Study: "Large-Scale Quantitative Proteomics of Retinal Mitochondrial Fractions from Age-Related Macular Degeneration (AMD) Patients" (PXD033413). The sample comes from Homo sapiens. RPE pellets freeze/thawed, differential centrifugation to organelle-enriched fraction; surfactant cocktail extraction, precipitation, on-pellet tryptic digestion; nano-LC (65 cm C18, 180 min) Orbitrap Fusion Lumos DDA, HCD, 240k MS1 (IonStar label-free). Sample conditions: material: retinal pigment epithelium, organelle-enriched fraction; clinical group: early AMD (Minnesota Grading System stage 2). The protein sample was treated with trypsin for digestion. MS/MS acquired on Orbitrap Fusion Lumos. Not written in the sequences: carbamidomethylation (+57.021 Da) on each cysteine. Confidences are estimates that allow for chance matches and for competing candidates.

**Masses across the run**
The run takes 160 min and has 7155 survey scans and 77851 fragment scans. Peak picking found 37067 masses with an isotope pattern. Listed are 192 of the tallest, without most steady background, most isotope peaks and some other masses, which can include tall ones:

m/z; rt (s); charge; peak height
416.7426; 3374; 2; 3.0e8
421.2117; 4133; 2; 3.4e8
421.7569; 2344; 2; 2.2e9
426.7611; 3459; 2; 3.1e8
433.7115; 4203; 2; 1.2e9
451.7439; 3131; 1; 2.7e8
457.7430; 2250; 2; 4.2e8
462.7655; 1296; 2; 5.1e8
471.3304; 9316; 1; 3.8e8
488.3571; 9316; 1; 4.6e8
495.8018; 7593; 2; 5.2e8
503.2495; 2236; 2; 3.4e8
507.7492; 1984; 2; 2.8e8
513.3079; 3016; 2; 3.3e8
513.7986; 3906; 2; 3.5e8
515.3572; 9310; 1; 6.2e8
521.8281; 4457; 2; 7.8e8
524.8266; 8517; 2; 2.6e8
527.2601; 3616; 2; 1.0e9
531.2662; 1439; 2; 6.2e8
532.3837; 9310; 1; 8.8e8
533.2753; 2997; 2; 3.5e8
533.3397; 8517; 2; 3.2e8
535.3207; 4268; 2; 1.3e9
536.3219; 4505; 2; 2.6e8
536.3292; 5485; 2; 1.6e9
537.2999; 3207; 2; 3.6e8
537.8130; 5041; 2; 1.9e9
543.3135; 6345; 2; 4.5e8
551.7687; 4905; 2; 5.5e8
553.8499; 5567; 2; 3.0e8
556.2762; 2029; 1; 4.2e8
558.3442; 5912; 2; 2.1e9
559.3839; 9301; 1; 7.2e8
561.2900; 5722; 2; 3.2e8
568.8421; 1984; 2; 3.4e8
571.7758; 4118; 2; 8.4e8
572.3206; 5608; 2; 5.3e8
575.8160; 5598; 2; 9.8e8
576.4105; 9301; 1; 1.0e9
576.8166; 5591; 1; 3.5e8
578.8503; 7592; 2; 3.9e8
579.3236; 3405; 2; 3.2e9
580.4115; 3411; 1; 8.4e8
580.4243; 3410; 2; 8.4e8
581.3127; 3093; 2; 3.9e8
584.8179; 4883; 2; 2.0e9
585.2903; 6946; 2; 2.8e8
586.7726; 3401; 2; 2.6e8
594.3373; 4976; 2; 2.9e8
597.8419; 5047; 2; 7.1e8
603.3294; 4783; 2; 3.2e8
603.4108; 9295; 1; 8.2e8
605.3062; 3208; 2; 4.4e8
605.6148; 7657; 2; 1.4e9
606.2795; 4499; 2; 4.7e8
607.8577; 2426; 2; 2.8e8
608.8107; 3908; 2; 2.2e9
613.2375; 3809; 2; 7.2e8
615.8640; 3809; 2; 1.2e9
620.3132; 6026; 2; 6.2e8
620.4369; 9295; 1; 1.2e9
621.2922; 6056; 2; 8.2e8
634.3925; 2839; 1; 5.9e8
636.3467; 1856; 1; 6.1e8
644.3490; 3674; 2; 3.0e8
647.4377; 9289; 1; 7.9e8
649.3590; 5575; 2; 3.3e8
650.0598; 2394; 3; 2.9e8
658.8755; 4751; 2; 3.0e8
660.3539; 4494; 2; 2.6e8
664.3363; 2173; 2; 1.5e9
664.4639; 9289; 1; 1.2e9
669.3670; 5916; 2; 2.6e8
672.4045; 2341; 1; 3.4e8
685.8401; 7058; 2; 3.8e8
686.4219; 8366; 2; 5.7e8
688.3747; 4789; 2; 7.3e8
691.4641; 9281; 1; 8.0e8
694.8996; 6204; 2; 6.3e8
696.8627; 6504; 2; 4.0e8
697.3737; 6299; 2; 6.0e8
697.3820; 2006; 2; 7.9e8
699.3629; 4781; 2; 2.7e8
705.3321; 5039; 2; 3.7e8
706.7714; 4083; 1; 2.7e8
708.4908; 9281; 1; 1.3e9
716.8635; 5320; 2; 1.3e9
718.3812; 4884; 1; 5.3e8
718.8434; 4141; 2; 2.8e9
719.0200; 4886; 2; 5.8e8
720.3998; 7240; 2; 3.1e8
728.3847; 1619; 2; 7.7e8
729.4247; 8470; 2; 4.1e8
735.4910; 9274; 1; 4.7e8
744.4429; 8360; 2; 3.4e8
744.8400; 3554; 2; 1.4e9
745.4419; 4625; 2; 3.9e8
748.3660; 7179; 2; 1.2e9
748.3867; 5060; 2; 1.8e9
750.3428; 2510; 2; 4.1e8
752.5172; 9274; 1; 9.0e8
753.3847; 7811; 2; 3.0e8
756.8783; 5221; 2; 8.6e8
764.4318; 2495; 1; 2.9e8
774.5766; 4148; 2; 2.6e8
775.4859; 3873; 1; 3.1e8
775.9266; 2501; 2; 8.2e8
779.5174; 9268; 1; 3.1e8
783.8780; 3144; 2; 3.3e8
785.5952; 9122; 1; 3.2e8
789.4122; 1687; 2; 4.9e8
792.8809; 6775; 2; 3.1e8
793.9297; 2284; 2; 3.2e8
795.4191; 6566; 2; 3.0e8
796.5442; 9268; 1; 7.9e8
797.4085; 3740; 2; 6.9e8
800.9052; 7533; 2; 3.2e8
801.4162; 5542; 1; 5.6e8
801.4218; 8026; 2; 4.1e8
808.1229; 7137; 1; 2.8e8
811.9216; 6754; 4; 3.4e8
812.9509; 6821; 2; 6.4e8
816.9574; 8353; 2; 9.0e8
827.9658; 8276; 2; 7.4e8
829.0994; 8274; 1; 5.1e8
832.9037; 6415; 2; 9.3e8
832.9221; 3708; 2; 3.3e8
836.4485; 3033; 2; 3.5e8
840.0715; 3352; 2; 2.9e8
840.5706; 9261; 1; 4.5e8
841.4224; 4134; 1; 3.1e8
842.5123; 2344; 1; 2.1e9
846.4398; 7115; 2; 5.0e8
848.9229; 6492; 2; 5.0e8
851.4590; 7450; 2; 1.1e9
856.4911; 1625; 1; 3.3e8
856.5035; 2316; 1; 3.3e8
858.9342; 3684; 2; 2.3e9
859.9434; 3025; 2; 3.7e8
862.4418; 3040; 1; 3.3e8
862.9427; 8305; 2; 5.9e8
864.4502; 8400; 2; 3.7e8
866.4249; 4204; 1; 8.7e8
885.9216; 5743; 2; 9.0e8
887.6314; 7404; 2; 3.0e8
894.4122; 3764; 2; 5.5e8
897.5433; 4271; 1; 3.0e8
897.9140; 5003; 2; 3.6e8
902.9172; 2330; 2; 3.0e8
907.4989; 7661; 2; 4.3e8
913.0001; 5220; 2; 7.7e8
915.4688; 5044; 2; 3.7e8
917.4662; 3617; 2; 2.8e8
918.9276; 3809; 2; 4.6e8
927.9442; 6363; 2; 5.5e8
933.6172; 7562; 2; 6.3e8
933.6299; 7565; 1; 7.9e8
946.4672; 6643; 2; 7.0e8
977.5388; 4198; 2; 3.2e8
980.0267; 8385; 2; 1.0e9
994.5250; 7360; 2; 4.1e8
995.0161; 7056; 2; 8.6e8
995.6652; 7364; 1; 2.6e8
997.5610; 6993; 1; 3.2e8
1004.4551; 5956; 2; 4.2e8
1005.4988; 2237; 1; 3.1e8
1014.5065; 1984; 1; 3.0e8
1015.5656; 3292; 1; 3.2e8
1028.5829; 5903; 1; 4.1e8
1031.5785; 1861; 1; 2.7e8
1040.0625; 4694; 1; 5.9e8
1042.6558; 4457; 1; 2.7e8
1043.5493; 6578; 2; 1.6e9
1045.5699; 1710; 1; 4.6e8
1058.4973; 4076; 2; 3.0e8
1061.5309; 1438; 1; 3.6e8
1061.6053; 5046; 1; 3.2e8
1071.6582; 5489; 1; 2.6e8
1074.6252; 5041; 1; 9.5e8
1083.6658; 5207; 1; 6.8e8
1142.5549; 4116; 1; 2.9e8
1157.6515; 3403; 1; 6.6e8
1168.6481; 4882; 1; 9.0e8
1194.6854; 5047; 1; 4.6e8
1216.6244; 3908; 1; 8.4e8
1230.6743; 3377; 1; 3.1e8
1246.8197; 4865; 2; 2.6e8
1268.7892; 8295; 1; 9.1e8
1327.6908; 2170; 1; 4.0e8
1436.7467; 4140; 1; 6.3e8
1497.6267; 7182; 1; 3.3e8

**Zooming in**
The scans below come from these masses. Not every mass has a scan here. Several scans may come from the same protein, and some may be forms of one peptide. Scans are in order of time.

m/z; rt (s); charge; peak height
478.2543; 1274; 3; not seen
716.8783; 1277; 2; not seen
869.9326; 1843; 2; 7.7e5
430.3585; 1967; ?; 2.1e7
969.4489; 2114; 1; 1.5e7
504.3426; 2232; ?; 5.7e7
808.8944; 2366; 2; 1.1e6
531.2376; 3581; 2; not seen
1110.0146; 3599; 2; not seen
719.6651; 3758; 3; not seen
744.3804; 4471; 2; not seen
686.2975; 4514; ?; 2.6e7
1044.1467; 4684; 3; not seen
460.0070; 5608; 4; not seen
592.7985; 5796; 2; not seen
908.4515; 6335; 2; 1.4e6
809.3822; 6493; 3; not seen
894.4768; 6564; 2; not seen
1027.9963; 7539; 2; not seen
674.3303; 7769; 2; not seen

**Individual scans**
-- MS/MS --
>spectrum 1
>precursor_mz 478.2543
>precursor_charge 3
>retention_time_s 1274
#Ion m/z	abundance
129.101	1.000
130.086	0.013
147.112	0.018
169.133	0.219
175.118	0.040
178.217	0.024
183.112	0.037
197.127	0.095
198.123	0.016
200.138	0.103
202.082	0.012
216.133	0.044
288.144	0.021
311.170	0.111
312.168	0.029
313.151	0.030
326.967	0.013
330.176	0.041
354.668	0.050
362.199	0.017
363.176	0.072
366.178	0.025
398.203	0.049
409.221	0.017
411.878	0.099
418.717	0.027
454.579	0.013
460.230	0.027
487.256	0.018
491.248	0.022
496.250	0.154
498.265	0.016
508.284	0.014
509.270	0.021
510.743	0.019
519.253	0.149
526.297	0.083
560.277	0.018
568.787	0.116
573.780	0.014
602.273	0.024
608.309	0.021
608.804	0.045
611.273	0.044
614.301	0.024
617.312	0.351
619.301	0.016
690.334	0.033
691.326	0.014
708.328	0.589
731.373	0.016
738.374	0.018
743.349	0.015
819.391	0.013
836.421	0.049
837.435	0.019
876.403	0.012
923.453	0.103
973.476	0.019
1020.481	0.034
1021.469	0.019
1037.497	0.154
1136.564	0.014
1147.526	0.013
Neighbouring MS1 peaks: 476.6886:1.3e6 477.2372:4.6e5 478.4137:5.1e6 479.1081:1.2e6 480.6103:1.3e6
Assigned peaks: {"y1 +R": 175.118, "y3 +AY": 409.221, "y4 +S": 496.250, "y5 +D": 611.273, "y6 +P": 708.328, "y6²⁺": 354.668, "y7 +K": 836.421, "y7²⁺": 418.717, "y8 +S": 923.453, "y9 +N": 1037.497, "y9²⁺": 519.253, "y10 +V": 1136.564, "y10²⁺": 568.787, "y11²⁺ +P": 617.312, "y11³⁺": 411.878, "y12³⁺ +K": 454.579, "b2 +AK": 200.138, "y7-NH3": 819.391, "y9-NH3²⁺": 510.743, "y10-NH3²⁺": 560.277, "y11-H2O²⁺": 608.309, "y11-NH3²⁺": 608.804, "b2-NH3": 183.112, "internal PV-CO": 169.133, "internal PV": 197.127, "internal SK-H2O": 198.123, "internal NS": 202.082, "internal SK": 216.133, "internal PVN": 311.170, "internal NSK": 330.176, "internal PVNS": 398.203, "internal PVNSK": 526.297}
Ranking: {"AKPVNSKPDSAYR": 0.99}
From: Fatty acid CoA ligase Acsl3 (ACSL3, O95573)
Probable second peptide in the scan: HPAGPPGEAQEGSAK (3+), giving y1 147.112, y4 362.199, b4 363.176, b5 460.230, b7 614.301, y6 619.301, y7 690.334, b8 743.349, y9 876.403

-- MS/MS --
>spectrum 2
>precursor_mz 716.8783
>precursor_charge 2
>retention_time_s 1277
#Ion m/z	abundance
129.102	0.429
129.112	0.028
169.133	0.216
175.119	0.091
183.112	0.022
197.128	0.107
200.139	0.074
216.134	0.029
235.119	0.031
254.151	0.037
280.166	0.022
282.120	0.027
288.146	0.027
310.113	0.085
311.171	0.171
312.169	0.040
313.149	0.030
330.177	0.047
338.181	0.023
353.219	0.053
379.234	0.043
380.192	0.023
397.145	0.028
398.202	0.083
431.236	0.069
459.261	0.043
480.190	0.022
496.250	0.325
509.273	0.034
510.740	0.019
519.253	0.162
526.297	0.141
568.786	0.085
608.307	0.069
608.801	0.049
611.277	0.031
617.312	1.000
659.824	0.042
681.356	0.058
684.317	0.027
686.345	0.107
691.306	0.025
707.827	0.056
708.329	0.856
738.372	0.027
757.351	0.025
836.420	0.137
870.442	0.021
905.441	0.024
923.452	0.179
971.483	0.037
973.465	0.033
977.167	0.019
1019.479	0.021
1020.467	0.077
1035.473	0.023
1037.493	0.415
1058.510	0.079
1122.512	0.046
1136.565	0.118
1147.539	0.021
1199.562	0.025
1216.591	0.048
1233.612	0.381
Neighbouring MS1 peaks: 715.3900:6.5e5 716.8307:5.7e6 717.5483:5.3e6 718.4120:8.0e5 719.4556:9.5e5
The same neutral mass as scan 1, at another charge and at about the same time. The peaks in common include that scan's y6, y7, y8, y9, y9²⁺, y10, y10²⁺ and y11²⁺.
Assigned peaks: {"y1 +R": 175.119, "y2 +Y": 338.181, "y4 +SA": 496.250, "y5 +D": 611.277, "y6 +P": 708.329, "y7 +K": 836.420, "y8 +S": 923.452, "y9 +N": 1037.493, "y9²⁺": 519.253, "y10 +V": 1136.565, "y10²⁺": 568.786, "y11 +P": 1233.612, "y11²⁺": 617.312, "y12²⁺ +K": 681.356, "b2 +AK": 200.139, "y6-NH3": 691.306, "y8-H2O": 905.441, "y9-H2O": 1019.479, "y9-NH3": 1020.467, "y9-NH3²⁺": 510.740, "y11-NH3": 1216.591, "y11-H2O²⁺": 608.307, "y11-NH3²⁺": 608.801, "b2-NH3": 183.112, "b3-NH3": 280.166, "b4-NH3": 379.234, "internal PV-CO": 169.133, "internal PV": 197.128, "internal SK": 216.134, "internal PVN": 311.171, "internal NSK": 330.177, "internal PVNS": 398.202, "internal PVNSK": 526.297, "immonium R": 129.112}
Ranking: {"AKPVNSKPDSAYR": 0.99}
From: Fatty acid CoA ligase Acsl3 (ACSL3, O95573)

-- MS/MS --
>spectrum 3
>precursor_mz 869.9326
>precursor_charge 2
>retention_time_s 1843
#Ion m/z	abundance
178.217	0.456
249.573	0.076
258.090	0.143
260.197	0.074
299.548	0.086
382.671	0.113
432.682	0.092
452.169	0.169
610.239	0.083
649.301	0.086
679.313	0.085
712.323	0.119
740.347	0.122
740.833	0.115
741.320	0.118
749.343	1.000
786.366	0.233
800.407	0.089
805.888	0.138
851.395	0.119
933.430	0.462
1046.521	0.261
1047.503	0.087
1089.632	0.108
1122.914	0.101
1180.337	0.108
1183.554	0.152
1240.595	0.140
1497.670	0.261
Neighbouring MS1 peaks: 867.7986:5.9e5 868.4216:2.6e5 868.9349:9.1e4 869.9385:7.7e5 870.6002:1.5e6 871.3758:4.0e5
Assigned peaks: {"y5": 649.301, "y6 +H": 786.366, "y7 +F": 933.430, "y8 +L": 1046.521, "y10 +GH": 1240.595, "y12 +PC": 1497.670, "y12²⁺": 749.343, "y13²⁺ +L": 805.888, "y12-H2O²⁺": 740.347, "y12-NH3²⁺": 740.833, "internal PC": 258.090, "internal PCGH": 452.169, "internal PCGHLF": 712.323}
Ranking: {"KLPCGHLFHNSCLR": 0.99}
From: E3 ubiquitin-protein ligase AMFR (AMFR, Q9UKV5)

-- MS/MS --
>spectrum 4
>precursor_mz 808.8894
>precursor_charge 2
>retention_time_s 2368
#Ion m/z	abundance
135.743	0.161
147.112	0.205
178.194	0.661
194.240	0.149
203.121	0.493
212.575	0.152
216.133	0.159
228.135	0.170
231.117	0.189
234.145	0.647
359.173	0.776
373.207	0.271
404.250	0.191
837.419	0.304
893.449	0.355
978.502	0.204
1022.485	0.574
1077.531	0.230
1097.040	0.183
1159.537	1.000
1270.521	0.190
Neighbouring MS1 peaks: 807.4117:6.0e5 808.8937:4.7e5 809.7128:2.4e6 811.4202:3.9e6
Assigned peaks: {"y1 +K": 147.112, "y2 +S": 234.145, "y4 +GI": 404.250, "y8": 893.449, "y9 +E": 1022.485, "y10 +H": 1159.537, "b2 +MV": 231.117, "b3 +Q": 359.173, "b7": 837.419, "y2-H2O": 216.133, "a2": 203.121, "internal VQ": 228.135}
Ranking: {"MVQVHELSCEGISK": 0.99}
From: Protein transport protein Sec23B (SEC23B, Q15437)

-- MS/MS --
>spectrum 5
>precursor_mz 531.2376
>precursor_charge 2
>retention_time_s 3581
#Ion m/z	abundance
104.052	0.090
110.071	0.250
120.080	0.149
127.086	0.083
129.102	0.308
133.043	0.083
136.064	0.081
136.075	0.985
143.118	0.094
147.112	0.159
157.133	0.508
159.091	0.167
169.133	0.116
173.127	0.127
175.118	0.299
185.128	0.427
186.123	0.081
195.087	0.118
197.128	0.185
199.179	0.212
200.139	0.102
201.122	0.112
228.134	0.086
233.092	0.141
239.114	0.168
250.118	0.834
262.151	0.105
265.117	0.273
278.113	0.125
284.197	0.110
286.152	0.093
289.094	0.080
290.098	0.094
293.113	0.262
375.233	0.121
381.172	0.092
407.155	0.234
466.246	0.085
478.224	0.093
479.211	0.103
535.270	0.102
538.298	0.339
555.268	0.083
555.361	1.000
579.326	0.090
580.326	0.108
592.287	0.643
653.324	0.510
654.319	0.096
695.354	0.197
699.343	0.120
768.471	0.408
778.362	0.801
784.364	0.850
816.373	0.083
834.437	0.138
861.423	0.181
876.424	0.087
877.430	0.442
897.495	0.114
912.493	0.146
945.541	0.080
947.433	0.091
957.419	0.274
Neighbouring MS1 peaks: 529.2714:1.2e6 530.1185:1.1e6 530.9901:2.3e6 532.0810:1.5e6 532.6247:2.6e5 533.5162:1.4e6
Assigned peaks: {"y1 +R": 175.118, "y2 +S": 262.151, "y3 +L": 375.233, "y4 +Y": 538.298, "y5 +D": 653.324, "y6 +M": 784.364, "y7 +Y": 947.433, "b2 +NY": 278.113, "a2": 250.118, "internal DYLS": 479.211, "immonium M": 104.052, "immonium Y": 136.075}
Ranking: {"NYMDYLSR": 0.99}
From: Exocyst complex component 1 (EXOC1, Q9NV70)

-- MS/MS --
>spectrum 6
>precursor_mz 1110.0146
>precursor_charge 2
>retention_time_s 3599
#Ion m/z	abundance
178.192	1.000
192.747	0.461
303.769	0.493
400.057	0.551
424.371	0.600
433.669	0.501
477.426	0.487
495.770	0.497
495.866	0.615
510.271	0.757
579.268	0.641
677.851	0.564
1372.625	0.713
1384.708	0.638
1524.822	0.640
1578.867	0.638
Assigned peaks: {"y4": 510.271, "y12": 1372.625, "b5-H2O": 579.268}
Ranking: {"HCISVIHDGQQTAFDFTSR": 0.60}
From: LLGL scribble cell polarity complex component 2 (LLGL2, Q6P1M3), if the peptide is right

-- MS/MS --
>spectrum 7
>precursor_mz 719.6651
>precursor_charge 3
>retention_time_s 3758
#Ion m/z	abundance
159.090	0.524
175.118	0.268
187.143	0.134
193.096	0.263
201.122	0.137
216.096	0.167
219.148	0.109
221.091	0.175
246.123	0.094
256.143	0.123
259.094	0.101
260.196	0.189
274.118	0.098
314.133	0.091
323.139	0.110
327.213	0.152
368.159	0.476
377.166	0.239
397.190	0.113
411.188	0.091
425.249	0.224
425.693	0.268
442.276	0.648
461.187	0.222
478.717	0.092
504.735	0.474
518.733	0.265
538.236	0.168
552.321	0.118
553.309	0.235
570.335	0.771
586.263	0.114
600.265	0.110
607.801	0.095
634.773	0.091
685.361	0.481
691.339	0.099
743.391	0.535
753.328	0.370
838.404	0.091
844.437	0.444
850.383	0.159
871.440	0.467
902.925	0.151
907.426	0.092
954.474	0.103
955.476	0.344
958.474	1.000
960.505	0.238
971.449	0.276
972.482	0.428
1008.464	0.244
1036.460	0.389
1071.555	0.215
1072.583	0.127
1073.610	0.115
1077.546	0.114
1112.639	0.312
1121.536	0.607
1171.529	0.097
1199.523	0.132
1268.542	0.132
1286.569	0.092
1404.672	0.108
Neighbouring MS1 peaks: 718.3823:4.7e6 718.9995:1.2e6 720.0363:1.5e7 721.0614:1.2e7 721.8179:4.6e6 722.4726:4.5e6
Assigned peaks: {"y1 +R": 175.118, "y4 +PGL": 442.276, "y5 +Q": 570.335, "y6 +D": 685.361, "y7 +W": 871.440, "y8 +S": 958.474, "y9 +Y": 1121.536, "y11 +PW": 1404.672, "y13²⁺ +RD": 838.404, "y14²⁺ +E": 902.925, "y15²⁺ +H": 971.449, "b2 +SQ": 216.096, "b6": 753.328, "b6²⁺": 377.166, "b7 +P": 850.383, "b7²⁺": 425.693, "b8 +W": 1036.460, "b8²⁺": 518.733, "b9 +Y": 1199.523, "b9²⁺": 600.265, "b10 +S": 1286.569, "y3-H2O": 327.213, "y4-NH3": 425.249, "y5-NH3": 553.309, "b6-H2O²⁺": 368.159, "b10-H2O": 1268.542, "b10-H2O²⁺": 634.773, "a8": 1008.464, "a9": 1171.529, "internal SW-CO": 246.123, "internal SW": 274.118, "internal HERD": 538.236, "immonium W": 159.090}
Ranking: {"SQHERDPWYSWDQPGLR": 0.99}
From: NADH dehydrogenase [ubiquinone] 1 beta subcomplex subunit 8, mitochondrial (NDUFB8, O95169)

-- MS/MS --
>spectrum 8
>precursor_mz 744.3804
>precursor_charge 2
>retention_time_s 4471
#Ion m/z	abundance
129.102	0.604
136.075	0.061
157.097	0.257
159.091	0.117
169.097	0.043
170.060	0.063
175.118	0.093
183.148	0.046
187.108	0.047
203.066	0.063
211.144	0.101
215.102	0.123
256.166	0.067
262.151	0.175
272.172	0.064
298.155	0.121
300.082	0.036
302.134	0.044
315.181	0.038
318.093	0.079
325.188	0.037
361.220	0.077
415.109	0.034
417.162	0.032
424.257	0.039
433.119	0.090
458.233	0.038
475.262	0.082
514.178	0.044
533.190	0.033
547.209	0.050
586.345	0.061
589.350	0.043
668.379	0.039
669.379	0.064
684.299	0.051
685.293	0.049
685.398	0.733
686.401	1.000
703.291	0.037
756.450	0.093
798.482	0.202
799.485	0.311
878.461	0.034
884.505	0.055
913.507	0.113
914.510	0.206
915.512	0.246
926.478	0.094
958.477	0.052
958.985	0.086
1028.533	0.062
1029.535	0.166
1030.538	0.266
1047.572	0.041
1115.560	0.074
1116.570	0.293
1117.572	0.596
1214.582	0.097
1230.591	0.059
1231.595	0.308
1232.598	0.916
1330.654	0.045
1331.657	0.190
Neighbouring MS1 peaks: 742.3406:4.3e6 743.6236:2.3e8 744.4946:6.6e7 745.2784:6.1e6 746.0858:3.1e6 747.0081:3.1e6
Assigned peaks: nothing assigned
Ranking: no confident match

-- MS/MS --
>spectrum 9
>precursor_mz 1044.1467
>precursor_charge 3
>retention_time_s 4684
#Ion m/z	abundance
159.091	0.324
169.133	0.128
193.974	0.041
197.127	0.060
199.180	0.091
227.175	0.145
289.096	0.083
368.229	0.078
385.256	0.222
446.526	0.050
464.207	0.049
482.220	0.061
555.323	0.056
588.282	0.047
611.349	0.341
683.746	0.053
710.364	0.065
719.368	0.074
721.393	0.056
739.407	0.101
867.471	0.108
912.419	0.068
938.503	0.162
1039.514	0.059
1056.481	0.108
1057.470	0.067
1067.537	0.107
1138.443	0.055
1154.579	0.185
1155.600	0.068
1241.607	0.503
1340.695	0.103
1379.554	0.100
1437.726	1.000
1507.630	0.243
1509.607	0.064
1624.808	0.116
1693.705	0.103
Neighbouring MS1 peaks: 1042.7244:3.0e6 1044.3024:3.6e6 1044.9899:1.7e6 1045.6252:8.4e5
Assigned peaks: {"y3 +PLR": 385.256, "y5 +PE": 611.349, "y6 +Q": 739.407, "y7 +Q": 867.471, "y8 +A": 938.503, "y9 +E": 1067.537, "y10 +S": 1154.579, "y11 +S": 1241.607, "y13 +PV": 1437.726, "y13²⁺": 719.368, "b2 +LL": 227.175, "b6": 710.364, "b8 +SD": 912.419, "b10 +GS": 1056.481, "b12 +YC": 1379.554, "b13 +Q": 1507.630, "b14 +W": 1693.705, "y3-NH3": 368.229, "y6-H2O": 721.393, "a2": 199.180, "internal PV-CO": 169.133, "internal PV": 197.127, "internal CQ": 289.096, "immonium W": 159.091}
Ranking: {"LLVSCHSDGSYCQWPVSSEAQQPEPLR": 0.99}
From: LLGL scribble cell polarity complex component 2 (LLGL2, Q6P1M3)

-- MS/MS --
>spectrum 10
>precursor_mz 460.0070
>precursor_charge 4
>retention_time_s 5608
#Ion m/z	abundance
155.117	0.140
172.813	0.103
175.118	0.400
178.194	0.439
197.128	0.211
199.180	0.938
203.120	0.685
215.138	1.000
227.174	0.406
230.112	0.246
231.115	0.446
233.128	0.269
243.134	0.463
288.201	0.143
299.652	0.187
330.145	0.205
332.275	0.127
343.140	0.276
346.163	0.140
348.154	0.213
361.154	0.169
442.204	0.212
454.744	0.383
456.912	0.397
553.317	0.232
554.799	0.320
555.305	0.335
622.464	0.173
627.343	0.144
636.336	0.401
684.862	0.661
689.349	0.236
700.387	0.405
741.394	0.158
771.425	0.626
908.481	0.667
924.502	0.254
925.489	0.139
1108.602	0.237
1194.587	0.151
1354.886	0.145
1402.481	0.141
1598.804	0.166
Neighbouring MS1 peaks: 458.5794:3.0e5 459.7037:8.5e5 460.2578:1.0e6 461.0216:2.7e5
Assigned peaks: {"y1 +R": 175.118, "y2 +L": 288.201, "y4 +QH": 553.317, "y5 +F": 700.387, "y6 +A": 771.425, "y7 +H": 908.481, "y7²⁺": 454.744, "y9 +SI": 1108.602, "y9²⁺": 554.799, "y10²⁺ +Y": 636.336, "y11²⁺ +P": 684.862, "y11³⁺": 456.912, "y12²⁺ +L": 741.394, "b2 +IL": 227.174, "a2": 199.180, "internal LE-CO": 215.138, "internal LE": 243.134, "internal PYS-H2O": 330.145, "internal PYS": 348.154, "y9²⁺ 13C": 555.305}
Ranking: {"ILELPYSIHAFQHLR": 0.99}
From: Tetratricopeptide repeat protein 17 (TTC17, Q96AE7)

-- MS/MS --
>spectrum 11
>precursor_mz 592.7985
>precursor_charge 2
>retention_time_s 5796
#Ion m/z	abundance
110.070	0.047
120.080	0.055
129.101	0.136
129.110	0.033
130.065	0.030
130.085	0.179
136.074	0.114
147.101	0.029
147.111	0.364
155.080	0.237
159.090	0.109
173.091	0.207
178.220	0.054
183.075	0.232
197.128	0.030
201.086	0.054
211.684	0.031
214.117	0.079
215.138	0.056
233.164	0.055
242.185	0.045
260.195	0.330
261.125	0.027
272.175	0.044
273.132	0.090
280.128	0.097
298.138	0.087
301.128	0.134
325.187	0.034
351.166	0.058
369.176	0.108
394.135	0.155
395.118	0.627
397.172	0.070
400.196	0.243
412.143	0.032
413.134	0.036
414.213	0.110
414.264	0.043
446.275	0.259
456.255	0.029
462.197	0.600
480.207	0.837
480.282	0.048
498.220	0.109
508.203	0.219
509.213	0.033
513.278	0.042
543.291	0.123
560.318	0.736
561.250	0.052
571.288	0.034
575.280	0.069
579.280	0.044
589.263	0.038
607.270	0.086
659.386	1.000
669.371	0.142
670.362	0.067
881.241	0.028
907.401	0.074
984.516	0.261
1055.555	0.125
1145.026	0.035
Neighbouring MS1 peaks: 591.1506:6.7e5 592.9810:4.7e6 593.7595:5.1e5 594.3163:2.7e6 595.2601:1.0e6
Assigned peaks: {"y1 +K": 147.111, "y2 +L": 260.195, "y3 +W": 446.275, "y4 +N": 560.318, "y5 +V": 659.386, "y8 +D[Dehydrated]DI": 984.516, "y9 +A": 1055.555, "b2 +EA": 201.086, "b4 +D[Dehydrated]D": 413.134, "y1-H2O": 129.101, "y1-NH3": 130.085, "y2-H2O": 242.185, "y4-NH3": 543.291, "b2-H2O": 183.075, "b4-H2O": 395.118, "b5-H2O": 508.203, "b6-H2O": 607.270, "b8-H2O": 907.401, "a2": 173.091, "internal VN": 214.117, "internal NW-CO": 273.132, "internal NW": 301.128, "internal AD[Dehydrated]DI": 397.172, "internal VNW": 400.196, "internal NWL": 414.213, "internal IVNW": 513.278, "immonium W": 159.090}
Ranking: {"EAD[Dehydrated]DIVNWLK": 0.50, "EADD[Dehydrated]IVNWLK": 0.40}
From: Protein disulfide-isomerase (P4HB, P07237)

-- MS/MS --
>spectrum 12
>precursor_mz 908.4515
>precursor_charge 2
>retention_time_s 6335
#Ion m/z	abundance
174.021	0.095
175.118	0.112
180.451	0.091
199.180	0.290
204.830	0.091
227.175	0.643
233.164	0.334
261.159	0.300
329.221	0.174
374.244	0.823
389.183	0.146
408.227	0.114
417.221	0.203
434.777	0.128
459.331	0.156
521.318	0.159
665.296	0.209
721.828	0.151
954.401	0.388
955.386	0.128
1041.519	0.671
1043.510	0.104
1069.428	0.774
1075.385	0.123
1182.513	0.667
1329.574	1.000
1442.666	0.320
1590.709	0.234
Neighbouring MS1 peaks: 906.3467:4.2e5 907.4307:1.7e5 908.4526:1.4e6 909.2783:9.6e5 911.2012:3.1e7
Assigned peaks: {"y1 +R": 175.118, "y3 +NQ": 417.221, "y8": 954.401, "y9 +D": 1069.428, "y10 +I": 1182.513, "y11 +F": 1329.574, "y11²⁺": 665.296, "y12 +I": 1442.666, "b2 +IL": 227.175, "b3 +F": 374.244, "a2": 199.180, "internal LF-CO": 233.164, "internal LF": 261.159, "internal FIF": 408.227}
Ranking: {"ILFIFIDSDHTD[Dehydrated]NQR": 0.35, "ILFIFIDSD[Dehydrated]HTDNQR": 0.30, "ILFIFIDSDHT[Dehydrated]DNQR": 0.15, "ILFIFIDS[Dehydrated]DHTDNQR": 0.10}
From: Protein disulfide-isomerase (P4HB, P07237)

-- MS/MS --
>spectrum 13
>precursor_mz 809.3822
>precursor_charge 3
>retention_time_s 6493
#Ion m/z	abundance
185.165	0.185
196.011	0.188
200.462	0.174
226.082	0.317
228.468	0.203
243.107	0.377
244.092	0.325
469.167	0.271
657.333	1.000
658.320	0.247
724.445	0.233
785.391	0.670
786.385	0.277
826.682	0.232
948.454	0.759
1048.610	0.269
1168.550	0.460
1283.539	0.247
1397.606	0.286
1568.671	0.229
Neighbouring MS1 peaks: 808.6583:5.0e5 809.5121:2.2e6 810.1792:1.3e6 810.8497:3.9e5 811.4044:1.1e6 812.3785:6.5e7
Assigned peaks: {"y5": 657.333, "y7 +GA": 785.391, "y8 +Y": 948.454, "y12": 1397.606, "b2 +NQ": 243.107, "b2-NH3": 226.082, "b4-NH3": 469.167, "internal NE": 244.092}
Ranking: {"NQNEIIFGLNDGYYGAPFEHK": 0.90}
From: UV radiation resistance-associated gene protein (UVRAG, Q9P2Y5)

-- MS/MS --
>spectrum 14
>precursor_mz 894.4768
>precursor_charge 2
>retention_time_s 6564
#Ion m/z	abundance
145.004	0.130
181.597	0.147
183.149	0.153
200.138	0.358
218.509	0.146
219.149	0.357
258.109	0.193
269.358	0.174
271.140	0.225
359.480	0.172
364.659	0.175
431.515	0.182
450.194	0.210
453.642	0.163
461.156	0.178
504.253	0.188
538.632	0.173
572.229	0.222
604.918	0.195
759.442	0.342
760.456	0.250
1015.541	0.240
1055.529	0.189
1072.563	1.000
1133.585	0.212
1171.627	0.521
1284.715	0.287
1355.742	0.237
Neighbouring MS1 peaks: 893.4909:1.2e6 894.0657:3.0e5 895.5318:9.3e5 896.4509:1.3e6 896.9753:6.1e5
Assigned peaks: {"y9": 1015.541, "y10 +G": 1072.563, "y11 +V": 1171.627, "y12 +L": 1284.715, "y13 +A": 1355.742, "y10-NH3": 1055.529, "a2": 219.149, "internal GEA": 258.109, "internal VGN": 271.140}
Ranking: {"FVGEALVGNEAVDQLVK": 0.90}
From: Signal recognition particle receptor subunit alpha (SRPRA, P08240)

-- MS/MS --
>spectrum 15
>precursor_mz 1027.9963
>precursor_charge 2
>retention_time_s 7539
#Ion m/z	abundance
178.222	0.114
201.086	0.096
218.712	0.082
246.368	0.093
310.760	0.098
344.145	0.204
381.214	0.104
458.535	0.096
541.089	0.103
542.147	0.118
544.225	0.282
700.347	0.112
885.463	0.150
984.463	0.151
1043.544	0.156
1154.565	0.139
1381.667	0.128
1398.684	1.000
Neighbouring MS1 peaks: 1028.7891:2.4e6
Assigned peaks: {"y3 +FSK": 381.214, "y9": 984.463, "y11 +GI": 1154.565, "y13 +PF": 1398.684, "b2 +EA": 201.086, "b5 +IDD": 544.225, "y13-NH3": 1381.667, "internal IDD": 344.145}
Ranking: {"EAIDDIPFGITSNSDVFSK": 0.90}
From: Protein disulfide-isomerase (P4HB, P07237)

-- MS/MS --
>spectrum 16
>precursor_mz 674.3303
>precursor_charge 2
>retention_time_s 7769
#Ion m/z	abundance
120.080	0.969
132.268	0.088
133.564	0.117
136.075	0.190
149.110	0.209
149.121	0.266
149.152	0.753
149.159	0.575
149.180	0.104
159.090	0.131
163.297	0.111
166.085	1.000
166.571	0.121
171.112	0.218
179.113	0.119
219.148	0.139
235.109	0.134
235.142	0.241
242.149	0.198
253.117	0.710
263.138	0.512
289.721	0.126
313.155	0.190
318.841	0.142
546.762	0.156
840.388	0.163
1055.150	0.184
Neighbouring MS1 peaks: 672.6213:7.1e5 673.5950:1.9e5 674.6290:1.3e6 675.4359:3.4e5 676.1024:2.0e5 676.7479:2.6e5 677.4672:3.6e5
Assigned peaks: {"y1 +F": 166.085, "y2 +S": 253.117, "b2 +IG": 171.112, "b3 +A": 242.149, "b9": 840.388, "y2-H2O": 235.109, "immonium F": 120.080, "immonium Y": 136.075}
Ranking: {"IGAFSYGSGLAASF": 0.90}
From: Hydroxymethylglutaryl-CoA synthase, mitochondrial (HMGCS2, P54868)

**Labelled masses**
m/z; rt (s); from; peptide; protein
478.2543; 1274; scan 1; AKPVNSKPDSAYR; ACSL3
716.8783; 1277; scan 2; AKPVNSKPDSAYR; ACSL3
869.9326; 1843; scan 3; KLPCGHLFHNSCLR; AMFR
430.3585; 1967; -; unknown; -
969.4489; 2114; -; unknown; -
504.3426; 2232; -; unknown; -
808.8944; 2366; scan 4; MVQVHELSCEGISK; SEC23B
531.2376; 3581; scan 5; NYMDYLSR; EXOC1
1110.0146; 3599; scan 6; HCISVIHDGQQTAFDFTSR (uncertain); LLGL2, if the peptide is right
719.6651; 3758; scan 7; SQHERDPWYSWDQPGLR; NDUFB8
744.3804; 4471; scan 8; unknown; -
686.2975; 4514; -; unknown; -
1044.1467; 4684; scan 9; LLVSCHSDGSYCQWPVSSEAQQPEPLR; LLGL2
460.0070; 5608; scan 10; ILELPYSIHAFQHLR; TTC17
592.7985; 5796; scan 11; EAD[Dehydrated]DIVNWLK (site uncertain); P4HB
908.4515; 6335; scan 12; ILFIFIDSDHTD[Dehydrated]NQR (site uncertain); P4HB
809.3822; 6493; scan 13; NQNEIIFGLNDGYYGAPFEHK; UVRAG
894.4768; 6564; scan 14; FVGEALVGNEAVDQLVK; SRPRA
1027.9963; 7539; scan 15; EAIDDIPFGITSNSDVFSK; P4HB
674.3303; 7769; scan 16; IGAFSYGSGLAASF; HMGCS2

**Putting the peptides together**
- Scans 11, 12 and 15: 3 peptides of Protein disulfide-isomerase (P4HB, P07237). These scans cover residues 121-130, 177-195 and 286-300 of its 508 residues.